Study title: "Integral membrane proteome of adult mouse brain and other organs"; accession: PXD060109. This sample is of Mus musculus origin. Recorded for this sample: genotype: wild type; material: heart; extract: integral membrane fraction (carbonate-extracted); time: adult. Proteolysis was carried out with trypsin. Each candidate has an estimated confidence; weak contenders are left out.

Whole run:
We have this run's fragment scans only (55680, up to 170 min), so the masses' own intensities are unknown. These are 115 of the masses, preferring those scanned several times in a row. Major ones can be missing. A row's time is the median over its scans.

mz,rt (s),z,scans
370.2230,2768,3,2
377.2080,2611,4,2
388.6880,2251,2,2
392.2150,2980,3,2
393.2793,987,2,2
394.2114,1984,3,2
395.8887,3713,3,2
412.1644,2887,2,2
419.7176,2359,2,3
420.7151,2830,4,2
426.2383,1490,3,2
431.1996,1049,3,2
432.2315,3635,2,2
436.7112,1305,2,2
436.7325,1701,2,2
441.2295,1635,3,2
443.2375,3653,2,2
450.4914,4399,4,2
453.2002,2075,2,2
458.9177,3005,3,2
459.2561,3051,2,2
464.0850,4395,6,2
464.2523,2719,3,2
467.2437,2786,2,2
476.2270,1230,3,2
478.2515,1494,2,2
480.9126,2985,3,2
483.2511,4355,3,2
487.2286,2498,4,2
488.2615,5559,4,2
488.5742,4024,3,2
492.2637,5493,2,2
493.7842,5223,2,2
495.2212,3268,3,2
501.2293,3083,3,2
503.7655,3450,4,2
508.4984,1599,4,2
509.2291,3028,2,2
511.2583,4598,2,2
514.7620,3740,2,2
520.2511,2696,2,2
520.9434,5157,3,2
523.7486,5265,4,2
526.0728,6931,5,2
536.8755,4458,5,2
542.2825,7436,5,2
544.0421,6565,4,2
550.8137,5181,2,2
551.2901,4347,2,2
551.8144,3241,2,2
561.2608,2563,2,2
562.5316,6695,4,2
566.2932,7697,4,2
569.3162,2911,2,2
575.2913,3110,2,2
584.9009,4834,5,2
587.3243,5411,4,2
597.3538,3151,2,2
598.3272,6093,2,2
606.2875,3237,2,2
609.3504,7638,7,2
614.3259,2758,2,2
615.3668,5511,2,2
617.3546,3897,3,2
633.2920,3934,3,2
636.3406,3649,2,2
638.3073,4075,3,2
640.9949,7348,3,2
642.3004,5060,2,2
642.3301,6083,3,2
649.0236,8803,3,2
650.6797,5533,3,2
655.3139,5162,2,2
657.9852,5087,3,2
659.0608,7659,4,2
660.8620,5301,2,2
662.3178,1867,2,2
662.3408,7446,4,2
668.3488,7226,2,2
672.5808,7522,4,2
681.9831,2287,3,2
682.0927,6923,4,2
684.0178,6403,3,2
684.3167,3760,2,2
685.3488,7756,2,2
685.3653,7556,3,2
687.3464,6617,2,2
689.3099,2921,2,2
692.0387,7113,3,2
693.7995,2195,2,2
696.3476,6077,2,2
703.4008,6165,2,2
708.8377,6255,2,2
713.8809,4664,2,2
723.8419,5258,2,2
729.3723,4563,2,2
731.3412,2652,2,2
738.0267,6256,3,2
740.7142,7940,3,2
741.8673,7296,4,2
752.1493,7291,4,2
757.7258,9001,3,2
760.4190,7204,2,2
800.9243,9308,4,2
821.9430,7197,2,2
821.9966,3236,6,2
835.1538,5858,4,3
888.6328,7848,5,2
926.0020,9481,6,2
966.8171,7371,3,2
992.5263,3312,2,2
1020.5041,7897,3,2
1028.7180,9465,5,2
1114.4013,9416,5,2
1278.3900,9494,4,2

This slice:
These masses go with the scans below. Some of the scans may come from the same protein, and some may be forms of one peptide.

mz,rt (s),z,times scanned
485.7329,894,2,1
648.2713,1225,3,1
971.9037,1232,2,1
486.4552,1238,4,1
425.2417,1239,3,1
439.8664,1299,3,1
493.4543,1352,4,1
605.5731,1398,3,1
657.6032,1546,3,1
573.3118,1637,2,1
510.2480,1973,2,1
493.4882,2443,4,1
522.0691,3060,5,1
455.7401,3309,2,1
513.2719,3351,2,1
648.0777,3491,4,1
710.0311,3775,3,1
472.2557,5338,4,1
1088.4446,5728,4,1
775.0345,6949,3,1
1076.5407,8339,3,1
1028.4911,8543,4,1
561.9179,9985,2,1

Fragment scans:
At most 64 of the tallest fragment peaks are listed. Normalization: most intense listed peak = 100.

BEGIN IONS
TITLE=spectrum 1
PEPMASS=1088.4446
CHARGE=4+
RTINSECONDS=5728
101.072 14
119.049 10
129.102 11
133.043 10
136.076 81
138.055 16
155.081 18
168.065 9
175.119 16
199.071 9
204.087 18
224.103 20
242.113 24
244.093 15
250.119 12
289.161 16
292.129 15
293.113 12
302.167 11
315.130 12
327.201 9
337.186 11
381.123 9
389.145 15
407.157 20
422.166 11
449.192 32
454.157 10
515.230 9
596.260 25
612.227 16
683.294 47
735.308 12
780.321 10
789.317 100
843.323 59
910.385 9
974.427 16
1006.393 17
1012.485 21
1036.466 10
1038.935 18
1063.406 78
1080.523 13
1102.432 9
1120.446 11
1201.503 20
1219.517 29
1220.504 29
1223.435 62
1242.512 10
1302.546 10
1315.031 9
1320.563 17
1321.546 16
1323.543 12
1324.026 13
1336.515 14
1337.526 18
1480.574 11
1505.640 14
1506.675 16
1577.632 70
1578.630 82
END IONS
Matched peaks: 175.119 y1; 289.161 y2; 449.192 y3; 596.260 y4; 683.294 y5; 843.323 y6; 422.166 y6++; 1006.393 y7; 1063.406 y8; 1223.435 y9; 612.227 y9++; 1336.515 y10; 1480.574 y12; 1577.632 y13; 789.317 y13++; 1120.446 b10; 1219.517 b11; 1320.563 b12; 1505.640 b14; 910.385 b17++; 974.427 b18++; 1038.935 b19++; 1323.543 b23++; 780.321 y13-H2O++; 1102.432 b10-H2O; 1201.503 b11-H2O; 1302.546 b12-H2O; 1315.031 b23-NH3++; 155.081 int. PG; 224.103 int. PGS-H2O; 242.113 int. PGS; 244.093 int. QD; 292.129 int. YQ; 293.113 int. EY; 315.130 int. QDA; 381.123 int. C(+57.02)GY; 389.145 int. YEN-H2O; 407.157 int. YEN; 515.230 int. PGSLC(+57.02); 101.072 imm(Q); 133.043 imm(C(cam)); 136.076 imm(Y); 1337.526 y10 M+1; 1578.630 y13 M+1
ID: EGSSEEESREVTGQQDAQEYENYQPGSLC(+57.02)GYC(+57.02)SFC(+57.02)NR, 99%

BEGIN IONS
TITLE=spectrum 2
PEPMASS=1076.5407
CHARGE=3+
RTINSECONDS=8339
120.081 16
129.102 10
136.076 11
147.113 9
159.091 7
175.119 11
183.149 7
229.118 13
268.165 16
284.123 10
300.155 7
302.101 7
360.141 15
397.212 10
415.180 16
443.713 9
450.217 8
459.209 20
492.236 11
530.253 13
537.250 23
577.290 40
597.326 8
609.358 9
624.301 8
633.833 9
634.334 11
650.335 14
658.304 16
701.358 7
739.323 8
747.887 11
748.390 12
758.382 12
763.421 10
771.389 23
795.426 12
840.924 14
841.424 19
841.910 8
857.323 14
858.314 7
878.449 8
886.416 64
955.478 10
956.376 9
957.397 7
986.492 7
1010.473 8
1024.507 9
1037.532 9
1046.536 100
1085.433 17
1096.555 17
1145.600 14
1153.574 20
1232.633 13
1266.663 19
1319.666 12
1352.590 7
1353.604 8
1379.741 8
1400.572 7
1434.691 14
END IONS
Matched peaks: 147.113 y1; 450.217 y4; 537.250 y5; 650.335 y6; 763.421 y7; 878.449 y8; 1046.536 y10; 1145.600 y11; 1232.633 y12; 1319.666 y13; 1434.691 y14; 360.141 b3; 459.209 b4; 530.253 b5; 658.304 b6; 771.389 b7; 886.416 b8; 443.713 b8++; 492.236 b9++; 1096.555 b10; 1153.574 b11; 577.290 b11++; 1266.663 b12; 633.833 b12++; 1379.741 b13; 747.887 b14++; 840.924 b16++; 129.102 y1-H2O; 229.118 int. LD; 268.165 int. PLG; 284.123 int. PAD; 300.155 int. LDA; 302.101 int. DAD; 415.180 int. LDAD; 597.326 int. PADIIS; 609.358 int. PLGILD; 634.334 b12++ M+1; 748.390 b14++ M+1; 841.424 b16++ M+1
ID: (+27.99)-GHHVAQLDPLGILDADLDSSVPADIISSTDK, 90%

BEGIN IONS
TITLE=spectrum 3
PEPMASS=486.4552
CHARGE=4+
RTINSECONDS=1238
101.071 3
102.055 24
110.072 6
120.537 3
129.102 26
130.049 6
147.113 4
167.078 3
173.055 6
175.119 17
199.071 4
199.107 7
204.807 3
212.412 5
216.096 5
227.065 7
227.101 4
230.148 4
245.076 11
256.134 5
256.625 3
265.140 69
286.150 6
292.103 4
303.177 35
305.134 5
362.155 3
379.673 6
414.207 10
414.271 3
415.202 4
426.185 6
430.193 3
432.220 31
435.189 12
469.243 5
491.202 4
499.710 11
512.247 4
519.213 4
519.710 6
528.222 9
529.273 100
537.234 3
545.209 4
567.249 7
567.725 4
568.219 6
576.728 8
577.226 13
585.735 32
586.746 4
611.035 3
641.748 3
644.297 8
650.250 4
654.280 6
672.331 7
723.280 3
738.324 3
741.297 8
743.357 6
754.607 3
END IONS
Matched peaks: 175.119 y1; 303.177 y2; 432.220 y3; 529.273 y4; 265.140 y4++; 644.297 y5; 430.193 b4; 567.249 b5; 654.280 b6; 435.189 b8++; 499.710 b9++; 528.222 b10++; 585.735 b11++; 650.250 b12++; 286.150 y2-NH3; 414.207 y3-H2O; 512.247 y4-NH3; 256.134 y4-H2O++; 256.625 y4-NH3++; 362.155 b7-H2O++; 426.185 b8-H2O++; 491.202 b9-NH3++; 519.213 b10-H2O++; 519.710 b10-NH3++; 576.728 b11-H2O++; 577.226 b11-NH3++; 641.748 b12-NH3++; 230.148 a2; 173.055 int. GD; 199.107 int. PE-CO; 216.096 int. SQ; 227.065 int. DE-H2O; 227.101 int. PE; 245.076 int. DE; 101.071 imm(Q); 102.055 imm(E); 110.072 imm(H)
ID: KEGDHSSQEGDEDPEQR, 99%

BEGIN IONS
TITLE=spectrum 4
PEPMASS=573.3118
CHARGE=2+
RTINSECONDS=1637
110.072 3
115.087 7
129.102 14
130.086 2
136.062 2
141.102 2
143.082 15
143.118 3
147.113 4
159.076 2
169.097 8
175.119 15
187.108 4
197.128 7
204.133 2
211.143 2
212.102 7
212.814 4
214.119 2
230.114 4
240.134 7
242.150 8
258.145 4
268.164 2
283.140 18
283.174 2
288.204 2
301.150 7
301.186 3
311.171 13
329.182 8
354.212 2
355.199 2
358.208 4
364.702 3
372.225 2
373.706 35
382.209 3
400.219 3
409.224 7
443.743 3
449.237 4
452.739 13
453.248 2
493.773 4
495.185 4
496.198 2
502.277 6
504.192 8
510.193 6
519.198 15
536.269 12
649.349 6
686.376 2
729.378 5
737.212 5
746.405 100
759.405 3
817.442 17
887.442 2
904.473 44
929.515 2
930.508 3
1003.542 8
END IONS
Matched peaks: 175.119 y1; 449.237 y3; 536.269 y4; 649.349 y5; 746.405 y6; 373.706 y6++; 817.442 y7; 409.224 y7++; 904.473 y8; 452.739 y8++; 1003.542 y9; 502.277 y9++; 143.082 b2; 242.150 b3; 329.182 b4; 400.219 b5; 729.378 y6-NH3; 364.702 y6-H2O++; 887.442 y8-NH3; 311.171 b4-H2O; 382.209 b5-H2O; 115.087 a2; 301.186 a4; 372.225 a5; 141.102 int. AP-CO; 159.076 int. SA; 169.097 int. AP; 187.108 int. VS; 211.143 int. PL; 240.134 int. AVS-H2O; 258.145 int. AVS; 355.199 int. VSAP; 110.072 imm(H)
ID: AAVSAPLSHHR, 99%

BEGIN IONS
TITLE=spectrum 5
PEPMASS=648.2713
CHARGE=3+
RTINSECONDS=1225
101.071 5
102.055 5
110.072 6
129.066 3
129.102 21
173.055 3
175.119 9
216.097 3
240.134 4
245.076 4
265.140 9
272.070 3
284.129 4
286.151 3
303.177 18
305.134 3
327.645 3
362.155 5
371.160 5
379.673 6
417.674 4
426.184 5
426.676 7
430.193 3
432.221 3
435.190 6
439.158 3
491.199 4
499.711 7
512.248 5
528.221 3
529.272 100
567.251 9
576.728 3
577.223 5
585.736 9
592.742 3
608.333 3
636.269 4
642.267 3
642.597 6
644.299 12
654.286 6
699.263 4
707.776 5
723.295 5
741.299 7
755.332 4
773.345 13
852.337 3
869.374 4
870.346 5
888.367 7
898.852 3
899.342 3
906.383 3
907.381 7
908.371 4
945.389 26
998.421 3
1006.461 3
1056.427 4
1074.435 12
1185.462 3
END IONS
Same neutral mass as scan 3, in a different charge state and at about the same time. Recurring here: that scan's b10++, b11++, y1, y2, y3, y4, y4++ and y5.
Matched peaks: 175.119 y1; 303.177 y2; 432.221 y3; 529.272 y4; 265.140 y4++; 644.299 y5; 773.345 y6; 888.367 y7; 945.389 y8; 1074.435 y9; 430.193 b4; 567.251 b5; 284.129 b5++; 654.286 b6; 327.645 b6++; 371.160 b7++; 869.374 b8; 435.190 b8++; 998.421 b9; 499.711 b9++; 528.221 b10++; 585.736 b11++; 707.776 b13++; 286.151 y2-NH3; 512.248 y4-NH3; 755.332 y6-H2O; 1056.427 y9-H2O; 1185.462 y10-NH3; 592.742 y10-H2O++; 898.852 y16-H2O++; 899.342 y16-NH3++; 240.134 b2-H2O; 636.269 b6-H2O; 362.155 b7-H2O++; 426.184 b8-H2O++; 426.676 b8-NH3++; 491.199 b9-NH3++; 576.728 b11-H2O++; 577.223 b11-NH3++; 699.263 b13-NH3++; 642.267 prec-H2O+++; 642.597 prec-NH3+++; 173.055 int. GD; 216.097 int. SQ; 245.076 int. DE; 439.158 int. EGDH; 101.071 imm(Q); 102.055 imm(E); 110.072 imm(H)
ID: KEGDHSSQEGDEDPEQR, 99%

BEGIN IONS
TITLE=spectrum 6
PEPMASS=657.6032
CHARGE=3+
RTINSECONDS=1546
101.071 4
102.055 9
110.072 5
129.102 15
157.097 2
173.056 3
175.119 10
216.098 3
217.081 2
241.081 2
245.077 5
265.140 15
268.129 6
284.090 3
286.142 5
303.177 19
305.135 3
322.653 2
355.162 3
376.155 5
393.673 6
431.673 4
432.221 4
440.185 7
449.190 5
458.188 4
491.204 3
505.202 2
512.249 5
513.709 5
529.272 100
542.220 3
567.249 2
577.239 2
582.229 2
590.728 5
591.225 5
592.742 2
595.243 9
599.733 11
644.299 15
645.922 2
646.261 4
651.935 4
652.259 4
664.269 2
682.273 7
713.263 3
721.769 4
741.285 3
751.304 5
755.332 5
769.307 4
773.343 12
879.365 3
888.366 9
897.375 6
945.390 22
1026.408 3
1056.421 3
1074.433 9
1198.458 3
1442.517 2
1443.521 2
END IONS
Compared with scan 5, the neutral mass is about 28.00 Da heavier. Recurring here: scan 5's y3, y4, y4++, y5, y6, y7, y8 and y9. Shifted by that mass, divided by the ion's charge: scan 5's b4 to 458.188, b5 to 595.243, b6 to 682.273, b8 to 897.375, b8++ to 449.190.
Matched peaks: 175.119 y1; 303.177 y2; 432.221 y3; 529.272 y4; 265.140 y4++; 644.299 y5; 322.653 y5++; 773.343 y6; 888.366 y7; 945.390 y8; 1074.433 y9; 157.097 b1; 286.142 b2; 458.188 b4; 595.243 b5; 682.273 b6; 769.307 b7; 897.375 b8; 449.190 b8++; 1026.408 b9; 513.709 b9++; 542.220 b10++; 1198.458 b11; 599.733 b11++; 1442.517 b13; 721.769 b13++; 512.249 y4-NH3; 755.332 y6-H2O; 1056.421 y9-H2O; 592.742 y10-H2O++; 268.129 b2-H2O; 577.239 b5-H2O; 664.269 b6-H2O; 751.304 b7-H2O; 376.155 b7-H2O++; 879.365 b8-H2O; 590.728 b11-H2O++; 591.225 b11-NH3++; 129.102 a1; 567.249 a5; 173.056 int. GD; 216.098 int. SQ; 217.081 int. DE-CO; 245.077 int. DE; 355.162 int. PEQ; 440.185 int. HSSQ; 101.071 imm(Q); 102.055 imm(E); 110.072 imm(H); 1443.521 b13 M+1
ID: (+27.99)-KEGDHSSQEGDEDPEQR, 90%

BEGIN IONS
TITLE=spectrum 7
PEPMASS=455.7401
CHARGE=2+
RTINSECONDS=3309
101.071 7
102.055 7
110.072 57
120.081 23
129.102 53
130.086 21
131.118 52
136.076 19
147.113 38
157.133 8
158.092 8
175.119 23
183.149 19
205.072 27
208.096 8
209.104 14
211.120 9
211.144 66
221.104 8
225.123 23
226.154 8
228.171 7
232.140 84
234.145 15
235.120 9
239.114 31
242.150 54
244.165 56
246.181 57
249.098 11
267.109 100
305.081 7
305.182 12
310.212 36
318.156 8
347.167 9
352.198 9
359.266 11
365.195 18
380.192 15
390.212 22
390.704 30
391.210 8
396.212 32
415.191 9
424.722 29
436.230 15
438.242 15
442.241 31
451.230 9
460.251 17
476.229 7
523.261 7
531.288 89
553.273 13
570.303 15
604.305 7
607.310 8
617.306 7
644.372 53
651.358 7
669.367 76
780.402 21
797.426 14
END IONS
Matched peaks: 175.119 y1; 232.140 y2; 347.167 y3; 460.251 y4; 531.288 y5; 644.372 y6; 267.109 b2; 380.192 b3; 451.230 b4; 158.092 y1-NH3; 442.241 y4-H2O; 249.098 b2-H2O; 102.055 a1; 239.114 a2; 352.198 a3; 110.072 imm(H)
ID: (+27.99)-THIALDGR, 65%; or T(+27.99)HIALDGR, 20%
The peaks do not settle the modification site.

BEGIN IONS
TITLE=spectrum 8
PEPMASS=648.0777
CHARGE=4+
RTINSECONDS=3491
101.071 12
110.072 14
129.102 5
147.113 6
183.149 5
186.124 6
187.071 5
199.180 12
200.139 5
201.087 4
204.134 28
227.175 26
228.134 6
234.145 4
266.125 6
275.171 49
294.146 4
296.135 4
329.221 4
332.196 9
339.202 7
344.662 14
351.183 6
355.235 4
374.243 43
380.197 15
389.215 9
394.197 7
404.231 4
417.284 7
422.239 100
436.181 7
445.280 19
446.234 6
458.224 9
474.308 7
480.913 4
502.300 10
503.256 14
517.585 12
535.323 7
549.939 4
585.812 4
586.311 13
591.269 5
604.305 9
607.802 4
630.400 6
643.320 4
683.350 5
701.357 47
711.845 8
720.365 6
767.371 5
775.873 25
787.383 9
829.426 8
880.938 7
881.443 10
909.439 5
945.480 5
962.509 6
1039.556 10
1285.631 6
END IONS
Matched peaks: 446.234 y4; 503.256 y5; 604.305 y6; 701.357 y7; 351.183 y7++; 829.426 y8; 1039.556 y10; 591.269 b5; 296.135 b5++; 344.662 b6++; 787.383 b7; 394.197 b7++; 458.224 b8++; 607.802 b11++; 1285.631 b12; 643.320 b12++; 711.845 b13++; 775.873 b14++; 517.585 b14+++; 549.939 b15+++; 880.938 b16++; 294.146 y6-NH3++; 683.350 y7-H2O; 767.371 b14-NH3++; 339.202 int. QPL; 101.071 imm(Q); 110.072 imm(H); 881.443 b16++ M+1
ID: (-17.03)-QGHREPVQGEIAHQPLQPTGPSSR, 99%

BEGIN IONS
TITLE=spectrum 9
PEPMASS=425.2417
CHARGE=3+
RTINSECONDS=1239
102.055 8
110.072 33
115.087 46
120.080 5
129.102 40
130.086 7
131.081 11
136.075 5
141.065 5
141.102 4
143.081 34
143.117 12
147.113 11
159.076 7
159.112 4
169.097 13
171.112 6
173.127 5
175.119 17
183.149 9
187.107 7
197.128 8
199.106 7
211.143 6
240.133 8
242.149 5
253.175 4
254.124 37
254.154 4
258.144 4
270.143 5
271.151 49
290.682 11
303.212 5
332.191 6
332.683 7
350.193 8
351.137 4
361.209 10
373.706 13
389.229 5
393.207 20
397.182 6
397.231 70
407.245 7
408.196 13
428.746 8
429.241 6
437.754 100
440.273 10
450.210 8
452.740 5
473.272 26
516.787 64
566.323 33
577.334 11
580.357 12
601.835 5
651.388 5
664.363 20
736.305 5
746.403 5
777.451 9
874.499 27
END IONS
Relative to scan 4, this peptide measures about 128.09 Da heavier. Recurring here: that scan's b2 and b3. Moved by the same mass: scan 4's y1 to 303.212 (y2 here), y3 to 577.334 (y4 here), y4 to 664.363 (y5 here), y5 to 777.451 (y6 here), y6 to 874.499 (y7 here).
Matched peaks: 147.113 y1; 303.212 y2; 440.273 y3; 577.334 y4; 664.363 y5; 332.683 y5++; 777.451 y6; 389.229 y6++; 874.499 y7; 437.754 y7++; 473.272 y8++; 516.787 y9++; 566.323 y10++; 601.835 y11++; 143.081 b2; 242.149 b3; 129.102 y1-H2O; 130.086 y1-NH3; 428.746 y7-H2O++; 429.241 y7-NH3++; 115.087 a2; 131.081 int. SA-CO; 141.065 int. SA-H2O; 141.102 int. AP-CO; 143.117 int. AV-CO; 159.076 int. SA; 159.112 int. VS-CO; 169.097 int. AP; 171.112 int. AV; 183.149 int. PL-CO; 187.107 int. VS; 211.143 int. PL; 240.133 int. AVS-H2O; 258.144 int. AVS; 110.072 imm(H)
ID: AAVSAPLSHHRK, 99%

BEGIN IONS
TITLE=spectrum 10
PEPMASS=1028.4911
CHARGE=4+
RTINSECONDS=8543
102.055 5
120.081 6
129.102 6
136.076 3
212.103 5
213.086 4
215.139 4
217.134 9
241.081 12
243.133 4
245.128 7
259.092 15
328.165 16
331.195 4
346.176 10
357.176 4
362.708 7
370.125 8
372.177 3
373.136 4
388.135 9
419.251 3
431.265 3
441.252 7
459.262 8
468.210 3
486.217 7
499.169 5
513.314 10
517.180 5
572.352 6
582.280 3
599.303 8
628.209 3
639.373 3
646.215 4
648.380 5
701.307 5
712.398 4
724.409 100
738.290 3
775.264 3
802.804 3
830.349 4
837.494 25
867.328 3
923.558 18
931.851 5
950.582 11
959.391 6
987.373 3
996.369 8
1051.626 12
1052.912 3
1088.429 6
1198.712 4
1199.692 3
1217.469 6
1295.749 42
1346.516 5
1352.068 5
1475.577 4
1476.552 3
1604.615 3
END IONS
Matched peaks: 513.314 y5; 724.409 y7; 362.708 y7++; 837.494 y8; 419.251 y8++; 950.582 y9; 1051.626 y10; 1198.712 y11; 1295.749 y12; 648.380 y12++; 701.307 b6; 830.349 b7; 959.391 b8; 1088.429 b9; 1217.469 b10; 1346.516 b11; 1475.577 b12; 738.290 b12++; 1604.615 b13; 802.804 b13++; 867.328 b14++; 931.851 b15++; 996.369 b16++; 1052.912 b17++; 1352.068 b22++; 639.373 y12-H2O++; 120.081 b2-H2O++; 987.373 b16-H2O++; 212.103 int. PN; 215.139 int. TI; 217.134 int. PF-CO; 241.081 int. EE-H2O; 243.133 int. EI; 245.128 int. PF; 259.092 int. EE; 328.165 int. PFT-H2O; 346.176 int. PFT; 357.176 int. ENL; 370.125 int. EEE-H2O; 372.177 int. EEI; 373.136 int. EEN; 388.135 int. EEE; 459.262 int. LPFT; 486.217 int. LEEN; 517.180 int. EEEE; 102.055 imm(E)
ID: KQGEEEEEEEEEEEEEILEENLLPFTIIPNPLAGR, 99%

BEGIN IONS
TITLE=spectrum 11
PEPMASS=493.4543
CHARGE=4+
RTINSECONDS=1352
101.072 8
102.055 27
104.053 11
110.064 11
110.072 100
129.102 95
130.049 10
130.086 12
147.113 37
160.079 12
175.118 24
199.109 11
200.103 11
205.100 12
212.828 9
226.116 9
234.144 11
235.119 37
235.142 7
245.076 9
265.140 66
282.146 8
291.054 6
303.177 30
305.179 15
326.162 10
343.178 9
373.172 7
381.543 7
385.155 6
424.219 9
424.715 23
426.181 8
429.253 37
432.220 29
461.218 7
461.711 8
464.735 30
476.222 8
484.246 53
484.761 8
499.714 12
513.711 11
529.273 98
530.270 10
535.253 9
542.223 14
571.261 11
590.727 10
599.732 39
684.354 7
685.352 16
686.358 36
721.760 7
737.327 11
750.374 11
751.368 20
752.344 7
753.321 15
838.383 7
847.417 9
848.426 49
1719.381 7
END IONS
Matched peaks: 175.118 y1; 303.177 y2; 432.220 y3; 529.273 y4; 265.140 y4++; 385.155 b7++; 513.711 b9++; 542.223 b10++; 599.732 b11++; 721.760 b13++; 590.727 b11-H2O++; 101.072 imm(Q); 102.055 imm(E); 110.072 imm(H)
ID: KEGDHS(+27.99)SQEGDEDPEQR, 40%; or KEGDHSS(+27.99)QEGDEDPEQR, 40%
The peaks do not settle the modification site.

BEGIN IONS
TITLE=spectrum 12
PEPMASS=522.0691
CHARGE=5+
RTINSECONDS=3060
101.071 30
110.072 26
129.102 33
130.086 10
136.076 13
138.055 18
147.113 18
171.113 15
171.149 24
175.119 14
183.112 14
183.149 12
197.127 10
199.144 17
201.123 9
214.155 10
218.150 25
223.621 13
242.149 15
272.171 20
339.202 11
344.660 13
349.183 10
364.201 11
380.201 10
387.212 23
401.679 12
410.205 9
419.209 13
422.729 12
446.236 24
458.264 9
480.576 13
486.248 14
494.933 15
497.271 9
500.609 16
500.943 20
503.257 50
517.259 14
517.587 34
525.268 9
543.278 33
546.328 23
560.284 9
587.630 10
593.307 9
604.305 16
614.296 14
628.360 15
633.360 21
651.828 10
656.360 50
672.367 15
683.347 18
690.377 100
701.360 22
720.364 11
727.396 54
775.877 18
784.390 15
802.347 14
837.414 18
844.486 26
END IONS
Against scan 8, this peptide measures about 17.03 Da heavier. Shared peaks include that scan's y4, y5, y6 and y7. Moved by the same mass, divided by the ion's charge: that scan's b12++ to 651.828, b13++ to 720.364, b14++ to 784.390.
Matched peaks: 175.119 y1; 349.183 y3; 446.236 y4; 223.621 y4++; 503.257 y5; 604.305 y6; 701.360 y7; 651.828 b12++; 720.364 b13++; 480.576 b13+++; 784.390 b14++; 593.307 b16+++; 683.347 y7-H2O; 344.660 b6-NH3++; 486.248 b9-H2O++; 775.877 b14-NH3++; 101.071 a1; 339.202 int. QPL; 110.072 imm(H)
ID: QGHREPVQGEIAHQPLQPTGPSSR, 90%

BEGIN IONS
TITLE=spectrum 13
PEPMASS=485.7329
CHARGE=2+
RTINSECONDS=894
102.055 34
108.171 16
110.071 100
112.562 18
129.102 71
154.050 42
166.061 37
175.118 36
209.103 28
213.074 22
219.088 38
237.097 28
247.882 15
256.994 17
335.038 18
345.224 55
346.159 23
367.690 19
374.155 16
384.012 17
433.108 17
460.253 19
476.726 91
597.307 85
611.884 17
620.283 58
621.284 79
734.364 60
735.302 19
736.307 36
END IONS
Matched peaks: 175.118 y1; 345.224 y3; 460.253 y4; 597.307 y5; 734.364 y6; 367.690 y6++; 166.061 b1; 237.097 b2; 374.155 b3; 219.088 b2-H2O; 209.103 a2; 346.159 a3; 476.726 prec-H2O++; 110.071 imm(H)
ID: (+27.99)-HAHHDLGR, 90%

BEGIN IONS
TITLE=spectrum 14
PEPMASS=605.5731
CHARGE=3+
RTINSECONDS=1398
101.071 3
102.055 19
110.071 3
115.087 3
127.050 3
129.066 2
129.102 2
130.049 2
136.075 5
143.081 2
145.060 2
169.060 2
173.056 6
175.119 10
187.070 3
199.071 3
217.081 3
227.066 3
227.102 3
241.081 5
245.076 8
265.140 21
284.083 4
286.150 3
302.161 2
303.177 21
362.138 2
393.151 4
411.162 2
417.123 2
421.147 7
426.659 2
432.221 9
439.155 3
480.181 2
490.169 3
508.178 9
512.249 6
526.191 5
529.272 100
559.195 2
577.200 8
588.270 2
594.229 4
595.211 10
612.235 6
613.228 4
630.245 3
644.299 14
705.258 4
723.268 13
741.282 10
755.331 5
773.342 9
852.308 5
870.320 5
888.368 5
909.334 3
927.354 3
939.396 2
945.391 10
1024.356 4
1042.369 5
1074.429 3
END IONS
Compared with scan 3, this peptide measures about 128.09 Da lighter. Recurring here: scan 3's y1, y2, y3, y4, y4++ and y5. Shifted by that mass: that scan's b5 to 439.155 (b4 here), b6 to 526.191 (b5 here).
Matched peaks: 175.119 y1; 303.177 y2; 432.221 y3; 529.272 y4; 265.140 y4++; 644.299 y5; 773.342 y6; 888.368 y7; 945.391 y8; 1074.429 y9; 187.070 b2; 439.155 b4; 526.191 b5; 613.228 b6; 741.282 b7; 870.320 b8; 1042.369 b10; 286.150 y2-NH3; 512.249 y4-NH3; 755.331 y6-H2O; 169.060 b2-H2O; 284.083 b3-H2O; 421.147 b4-H2O; 508.178 b5-H2O; 595.211 b6-H2O; 723.268 b7-H2O; 362.138 b7-H2O++; 852.308 b8-H2O; 426.659 b8-H2O++; 909.334 b9-H2O; 1024.356 b10-H2O; 577.200 b11-H2O++; 102.055 a1; 411.162 a4; 145.060 int. GD-CO; 173.056 int. GD; 217.081 int. DE-CO; 227.066 int. DE-H2O; 227.102 int. PE; 245.076 int. DE; 417.123 int. GDED; 101.071 imm(Q); 110.071 imm(H)
ID: EGDHSSQEGDEDPEQR, 99%

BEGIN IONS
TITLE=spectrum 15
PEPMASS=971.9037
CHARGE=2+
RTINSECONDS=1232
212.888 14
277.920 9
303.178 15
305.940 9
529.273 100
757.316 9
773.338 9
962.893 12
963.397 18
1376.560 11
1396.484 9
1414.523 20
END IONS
The same neutral mass as scan 5, in a different charge state and at about the same time. The peaks in common include scan 5's y2, y4 and y6.
Matched peaks: 303.178 y2; 529.273 y4; 773.338 y6; 1376.560 y12; 757.316 y13++; 1414.523 b13; 962.893 prec-H2O++; 963.397 prec-NH3++
ID: KEGDHSSQEGDEDPEQR, 90%

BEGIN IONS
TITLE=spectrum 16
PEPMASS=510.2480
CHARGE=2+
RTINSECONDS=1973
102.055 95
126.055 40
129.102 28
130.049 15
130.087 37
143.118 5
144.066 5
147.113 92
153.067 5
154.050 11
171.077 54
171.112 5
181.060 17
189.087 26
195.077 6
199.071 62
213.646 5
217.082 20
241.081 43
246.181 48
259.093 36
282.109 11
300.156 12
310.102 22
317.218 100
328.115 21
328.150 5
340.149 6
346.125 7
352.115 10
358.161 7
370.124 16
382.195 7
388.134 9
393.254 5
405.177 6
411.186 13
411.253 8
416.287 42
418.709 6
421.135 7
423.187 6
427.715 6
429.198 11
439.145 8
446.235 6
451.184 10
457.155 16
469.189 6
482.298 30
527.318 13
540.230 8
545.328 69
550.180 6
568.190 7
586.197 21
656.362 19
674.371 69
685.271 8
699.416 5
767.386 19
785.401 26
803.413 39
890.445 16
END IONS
Matched peaks: 147.113 y1; 246.181 y2; 317.218 y3; 416.287 y4; 545.328 y5; 674.371 y6; 803.413 y7; 890.445 y8; 217.082 b2; 346.125 b3; 129.102 y1-H2O; 130.087 y1-NH3; 527.318 y5-H2O; 656.362 y6-H2O; 785.401 y7-H2O; 199.071 b2-H2O; 328.115 b3-H2O; 457.155 b4-H2O; 586.197 b5-H2O; 685.271 b6-H2O; 102.055 a1; 189.087 a2; 143.118 int. VA-CO; 171.112 int. VA; 241.081 int. EE-H2O; 259.093 int. EE; 300.156 int. EVA; 340.149 int. EEV-H2O; 358.161 int. EEV; 370.124 int. EEE-H2O; 388.134 int. EEE; 429.198 int. EEVA
ID: ESEEEVAVK, 99%

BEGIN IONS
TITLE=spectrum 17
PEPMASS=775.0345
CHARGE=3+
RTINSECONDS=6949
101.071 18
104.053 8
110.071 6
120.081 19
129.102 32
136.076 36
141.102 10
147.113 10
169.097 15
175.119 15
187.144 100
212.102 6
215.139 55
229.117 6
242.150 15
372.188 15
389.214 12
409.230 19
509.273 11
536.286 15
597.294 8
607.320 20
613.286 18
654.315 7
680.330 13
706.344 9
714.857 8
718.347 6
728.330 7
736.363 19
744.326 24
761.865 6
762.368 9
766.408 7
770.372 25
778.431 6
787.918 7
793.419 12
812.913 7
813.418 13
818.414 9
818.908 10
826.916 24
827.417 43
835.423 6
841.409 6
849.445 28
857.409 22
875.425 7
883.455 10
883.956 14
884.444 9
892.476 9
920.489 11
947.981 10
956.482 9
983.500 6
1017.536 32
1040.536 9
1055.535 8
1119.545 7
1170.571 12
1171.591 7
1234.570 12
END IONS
Matched peaks: 175.119 y1; 409.230 y3; 613.286 y5; 744.326 y6; 857.409 y7; 956.482 y8; 1119.545 y9; 1234.570 y10; 215.139 b2; 680.330 y6-CH4SO; 793.419 y7-CH4SO; 892.476 y8-CH4SO; 1170.571 y10-CH4SO; 187.144 a2; 104.053 imm(M); 110.071 imm(H); 136.076 imm(Y)
ID: TIIDMSSANGVDYVIMGM(+15.99)PHR, 60%; or TIIDMSSANGVDYVIM(+15.99)GMPHR, 30%
The peaks do not settle the modification site.

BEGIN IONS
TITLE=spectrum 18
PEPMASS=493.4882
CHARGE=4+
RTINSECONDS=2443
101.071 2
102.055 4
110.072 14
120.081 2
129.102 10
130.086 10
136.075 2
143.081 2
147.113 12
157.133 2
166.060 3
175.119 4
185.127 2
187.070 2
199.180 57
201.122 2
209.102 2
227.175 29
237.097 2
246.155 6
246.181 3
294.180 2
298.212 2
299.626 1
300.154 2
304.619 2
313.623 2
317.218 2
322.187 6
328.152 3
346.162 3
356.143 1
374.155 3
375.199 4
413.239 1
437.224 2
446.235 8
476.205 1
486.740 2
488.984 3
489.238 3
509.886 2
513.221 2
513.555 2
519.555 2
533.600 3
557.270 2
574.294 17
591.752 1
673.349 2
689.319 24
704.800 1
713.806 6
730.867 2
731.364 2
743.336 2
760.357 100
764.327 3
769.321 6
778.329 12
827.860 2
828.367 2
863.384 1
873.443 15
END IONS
Against scan 13, this peptide measures about 1000.47 Da heavier. Recurring here: scan 13's b1, b2 and b3.
Matched peaks: 147.113 y1; 246.181 y2; 317.218 y3; 673.349 y12++; 730.867 y13++; 166.060 b1; 237.097 b2; 374.155 b3; 313.623 b5++; 713.806 b12++; 476.205 b12+++; 778.329 b13++; 827.860 b14++; 863.384 b15++; 129.102 y1-H2O; 130.086 y1-NH3; 356.143 b3-H2O; 304.619 b5-H2O++; 704.800 b12-H2O++; 769.321 b13-H2O++; 209.102 a2; 346.162 a3; 488.984 prec-H2O++++; 300.154 int. EVA; 102.055 imm(E); 110.072 imm(H); 489.238 prec-H2O++++ M+1; 731.364 y13++ M+1; 828.367 b14++ M+1
ID: (+27.99)-HAHHDLGRESEEEVAVK, 70%

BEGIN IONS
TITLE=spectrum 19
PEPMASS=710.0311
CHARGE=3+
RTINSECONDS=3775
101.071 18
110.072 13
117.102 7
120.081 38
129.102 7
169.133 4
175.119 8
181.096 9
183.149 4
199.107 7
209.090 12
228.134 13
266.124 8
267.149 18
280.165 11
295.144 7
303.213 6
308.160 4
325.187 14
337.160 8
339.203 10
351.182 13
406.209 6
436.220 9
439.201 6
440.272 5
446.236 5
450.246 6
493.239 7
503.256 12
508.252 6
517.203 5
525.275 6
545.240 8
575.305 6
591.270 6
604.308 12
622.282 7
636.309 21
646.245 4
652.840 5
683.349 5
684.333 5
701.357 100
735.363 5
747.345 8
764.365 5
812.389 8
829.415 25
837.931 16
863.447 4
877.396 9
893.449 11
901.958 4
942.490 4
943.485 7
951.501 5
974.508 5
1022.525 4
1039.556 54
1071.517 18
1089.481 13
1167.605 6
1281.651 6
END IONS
Compared with scan 12, this peptide measures about 478.24 Da lighter. Recurring here: that scan's y1, y4, y5, y6 and y7.
Matched peaks: 175.119 y1; 446.236 y4; 503.256 y5; 604.308 y6; 701.357 y7; 351.182 y7++; 829.415 y8; 942.490 y9; 1039.556 y10; 1167.605 y11; 652.840 y12++; 837.931 y16++; 901.958 y17++; 951.501 y18++; 683.349 y7-H2O; 684.333 y7-NH3; 812.389 y8-NH3; 406.209 y8-H2O++; 1022.525 y10-NH3; 575.305 y11-H2O++; 893.449 y17-NH3++; 209.090 b2-H2O; 308.160 b3-H2O; 436.220 b4-H2O; 493.239 b5-H2O; 622.282 b6-H2O; 735.363 b7-H2O; 1071.517 b10-H2O; 1281.651 b12-H2O; 199.107 a2; 228.134 int. VQ; 266.124 int. HQ; 325.187 int. PVQ; 337.160 int. AHQ; 339.203 int. QPL; 450.246 int. IAHQ; 101.071 imm(Q); 110.072 imm(H)
ID: EPVQGEIAHQPLQPTGPSSR, 99%

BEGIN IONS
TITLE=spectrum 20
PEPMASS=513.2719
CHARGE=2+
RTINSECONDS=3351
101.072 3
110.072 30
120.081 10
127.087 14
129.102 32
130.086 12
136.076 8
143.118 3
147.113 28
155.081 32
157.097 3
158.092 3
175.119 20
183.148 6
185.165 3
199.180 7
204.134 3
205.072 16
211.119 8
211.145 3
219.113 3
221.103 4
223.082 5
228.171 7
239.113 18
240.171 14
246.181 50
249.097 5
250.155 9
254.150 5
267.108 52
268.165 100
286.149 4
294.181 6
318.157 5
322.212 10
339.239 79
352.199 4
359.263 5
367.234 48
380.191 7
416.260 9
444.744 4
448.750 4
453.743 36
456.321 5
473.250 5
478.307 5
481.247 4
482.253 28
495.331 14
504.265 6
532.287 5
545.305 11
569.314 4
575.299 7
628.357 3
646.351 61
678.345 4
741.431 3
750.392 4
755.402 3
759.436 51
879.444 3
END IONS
Matched peaks: 175.119 y1; 416.260 y3; 545.305 y4; 646.351 y5; 759.436 y6; 448.750 y7++; 267.108 b2; 380.191 b3; 158.092 y1-NH3; 286.149 y2-NH3; 741.431 y6-H2O; 249.097 b2-H2O; 239.113 a2; 352.199 a3; 504.265 prec-H2O++; 101.072 imm(Q); 110.072 imm(H)
ID: T(+27.99)HLTELQR, 45%; or (+27.99)-THLTELQR, 45%
The peaks do not settle the modification site.

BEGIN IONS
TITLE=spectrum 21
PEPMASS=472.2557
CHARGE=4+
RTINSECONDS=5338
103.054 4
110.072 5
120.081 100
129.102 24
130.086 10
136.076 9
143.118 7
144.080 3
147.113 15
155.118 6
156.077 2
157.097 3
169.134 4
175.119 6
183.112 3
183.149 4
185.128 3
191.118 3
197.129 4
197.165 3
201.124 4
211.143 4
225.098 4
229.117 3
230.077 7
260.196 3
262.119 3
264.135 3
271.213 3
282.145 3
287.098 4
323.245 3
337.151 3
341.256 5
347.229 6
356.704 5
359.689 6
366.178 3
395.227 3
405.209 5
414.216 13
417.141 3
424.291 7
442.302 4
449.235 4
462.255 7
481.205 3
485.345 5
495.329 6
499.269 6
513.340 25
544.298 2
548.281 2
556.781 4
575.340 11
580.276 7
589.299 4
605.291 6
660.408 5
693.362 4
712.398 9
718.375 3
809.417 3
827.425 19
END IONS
Matched peaks: nothing assigned
ID: no peptide assigned

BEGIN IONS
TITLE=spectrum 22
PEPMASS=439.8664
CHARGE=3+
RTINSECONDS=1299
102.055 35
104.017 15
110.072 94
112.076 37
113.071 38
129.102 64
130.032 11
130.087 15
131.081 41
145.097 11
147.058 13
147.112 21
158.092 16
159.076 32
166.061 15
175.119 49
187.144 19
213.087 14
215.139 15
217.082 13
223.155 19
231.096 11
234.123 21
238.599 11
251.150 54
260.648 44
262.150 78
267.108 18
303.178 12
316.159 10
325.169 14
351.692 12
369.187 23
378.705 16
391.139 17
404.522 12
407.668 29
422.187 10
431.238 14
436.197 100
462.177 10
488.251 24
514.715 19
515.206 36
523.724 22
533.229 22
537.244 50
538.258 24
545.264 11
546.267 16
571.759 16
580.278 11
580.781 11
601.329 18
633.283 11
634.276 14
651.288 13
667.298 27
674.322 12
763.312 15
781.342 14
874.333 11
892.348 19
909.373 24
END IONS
Matched peaks: 175.119 y1; 262.150 y2; 436.197 y3; 537.244 y4; 651.288 y5; 909.373 y7; 523.724 y8++; 159.076 b2; 538.258 b5; 667.298 b6; 781.342 b7; 158.092 y1-NH3; 633.283 y5-H2O; 763.312 y6-NH3; 892.348 y7-NH3; 514.715 y8-H2O++; 515.206 y8-NH3++; 131.081 a2; 187.144 int. TL-CO; 215.139 int. TL; 223.155 int. LH-CO; 251.150 int. LH; 267.108 int. HE; 102.055 imm(E); 110.072 imm(H)
ID: GTLHEENTC(+71.04)SR, 90%

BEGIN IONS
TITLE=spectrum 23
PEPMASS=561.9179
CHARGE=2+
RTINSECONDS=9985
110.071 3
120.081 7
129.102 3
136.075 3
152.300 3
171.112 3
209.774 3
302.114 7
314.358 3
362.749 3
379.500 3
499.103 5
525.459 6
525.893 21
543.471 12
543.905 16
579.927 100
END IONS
Matched peaks: nothing assigned
ID: no peptide assigned

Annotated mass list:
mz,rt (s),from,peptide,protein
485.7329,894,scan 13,(+27.99)-HAHHDLGR,Hrc
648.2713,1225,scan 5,KEGDHSSQEGDEDPEQR,Hrc
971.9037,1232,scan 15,KEGDHSSQEGDEDPEQR,Hrc
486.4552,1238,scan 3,KEGDHSSQEGDEDPEQR,Hrc
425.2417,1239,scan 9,AAVSAPLSHHRK,Hrc
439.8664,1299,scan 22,GTLHEENTC(+71.04)SR,Itgb3
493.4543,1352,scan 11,KEGDHS(+27.99)SQEGDEDPEQR (only a guess),"Hrc, if the peptide is right"
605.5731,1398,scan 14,EGDHSSQEGDEDPEQR,Hrc
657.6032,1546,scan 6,(+27.99)-KEGDHSSQEGDEDPEQR,Hrc
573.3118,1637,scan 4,AAVSAPLSHHR,Hrc
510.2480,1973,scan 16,ESEEEVAVK,Hrc
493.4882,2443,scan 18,(+27.99)-HAHHDLGRESEEEVAVK (uncertain),"Hrc, if the peptide is right"
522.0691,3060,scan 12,QGHREPVQGEIAHQPLQPTGPSSR,Hrc
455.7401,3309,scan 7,(+27.99)-THIALDGR (site uncertain),Itgb3
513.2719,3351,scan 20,T(+27.99)HLTELQR (site uncertain),Ogdh
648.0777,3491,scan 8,(-17.03)-QGHREPVQGEIAHQPLQPTGPSSR,Hrc
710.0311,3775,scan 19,EPVQGEIAHQPLQPTGPSSR,Hrc
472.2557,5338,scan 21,unassigned,-
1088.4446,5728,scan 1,EGSSEEESREVTGQQDAQEYENYQPGSLC(+57.02)GYC(+57.02)SFC(+57.02)NR,Hrc
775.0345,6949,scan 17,TIIDMSSANGVDYVIMGM(+15.99)PHR (site uncertain),Ogdh
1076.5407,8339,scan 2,(+27.99)-GHHVAQLDPLGILDADLDSSVPADIISSTDK,Ogdh
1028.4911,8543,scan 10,KQGEEEEEEEEEEEEEILEENLLPFTIIPNPLAGR,Hrc
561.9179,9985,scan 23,unassigned,-

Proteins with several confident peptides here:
- Scans 1, 3, 4, 5, 6, 8, 9, 10, 12, 13, 14, 15, 16 and 19: 10 peptides of Histidine rich calcium binding protein (Hrc, G5E8J6). These scans cover residues 412-428, 495-518, 522-538, 588-633 and 638-674 of its 738 residues. Scans 11 and 18 may belong here too.
- Scans 2, 17 and 20: 3 peptides of 2-oxoglutarate dehydrogenase complex component E1 (Ogdh, Q60597). These scans cover residues 141-171, 292-312 and 1001-1008 of its 1023 residues.
- Scans 7 and 22: 2 peptides of Integrin beta-3 (Itgb3, O54890). These scans cover residues 279-286 and 648-658 of its 787 residues.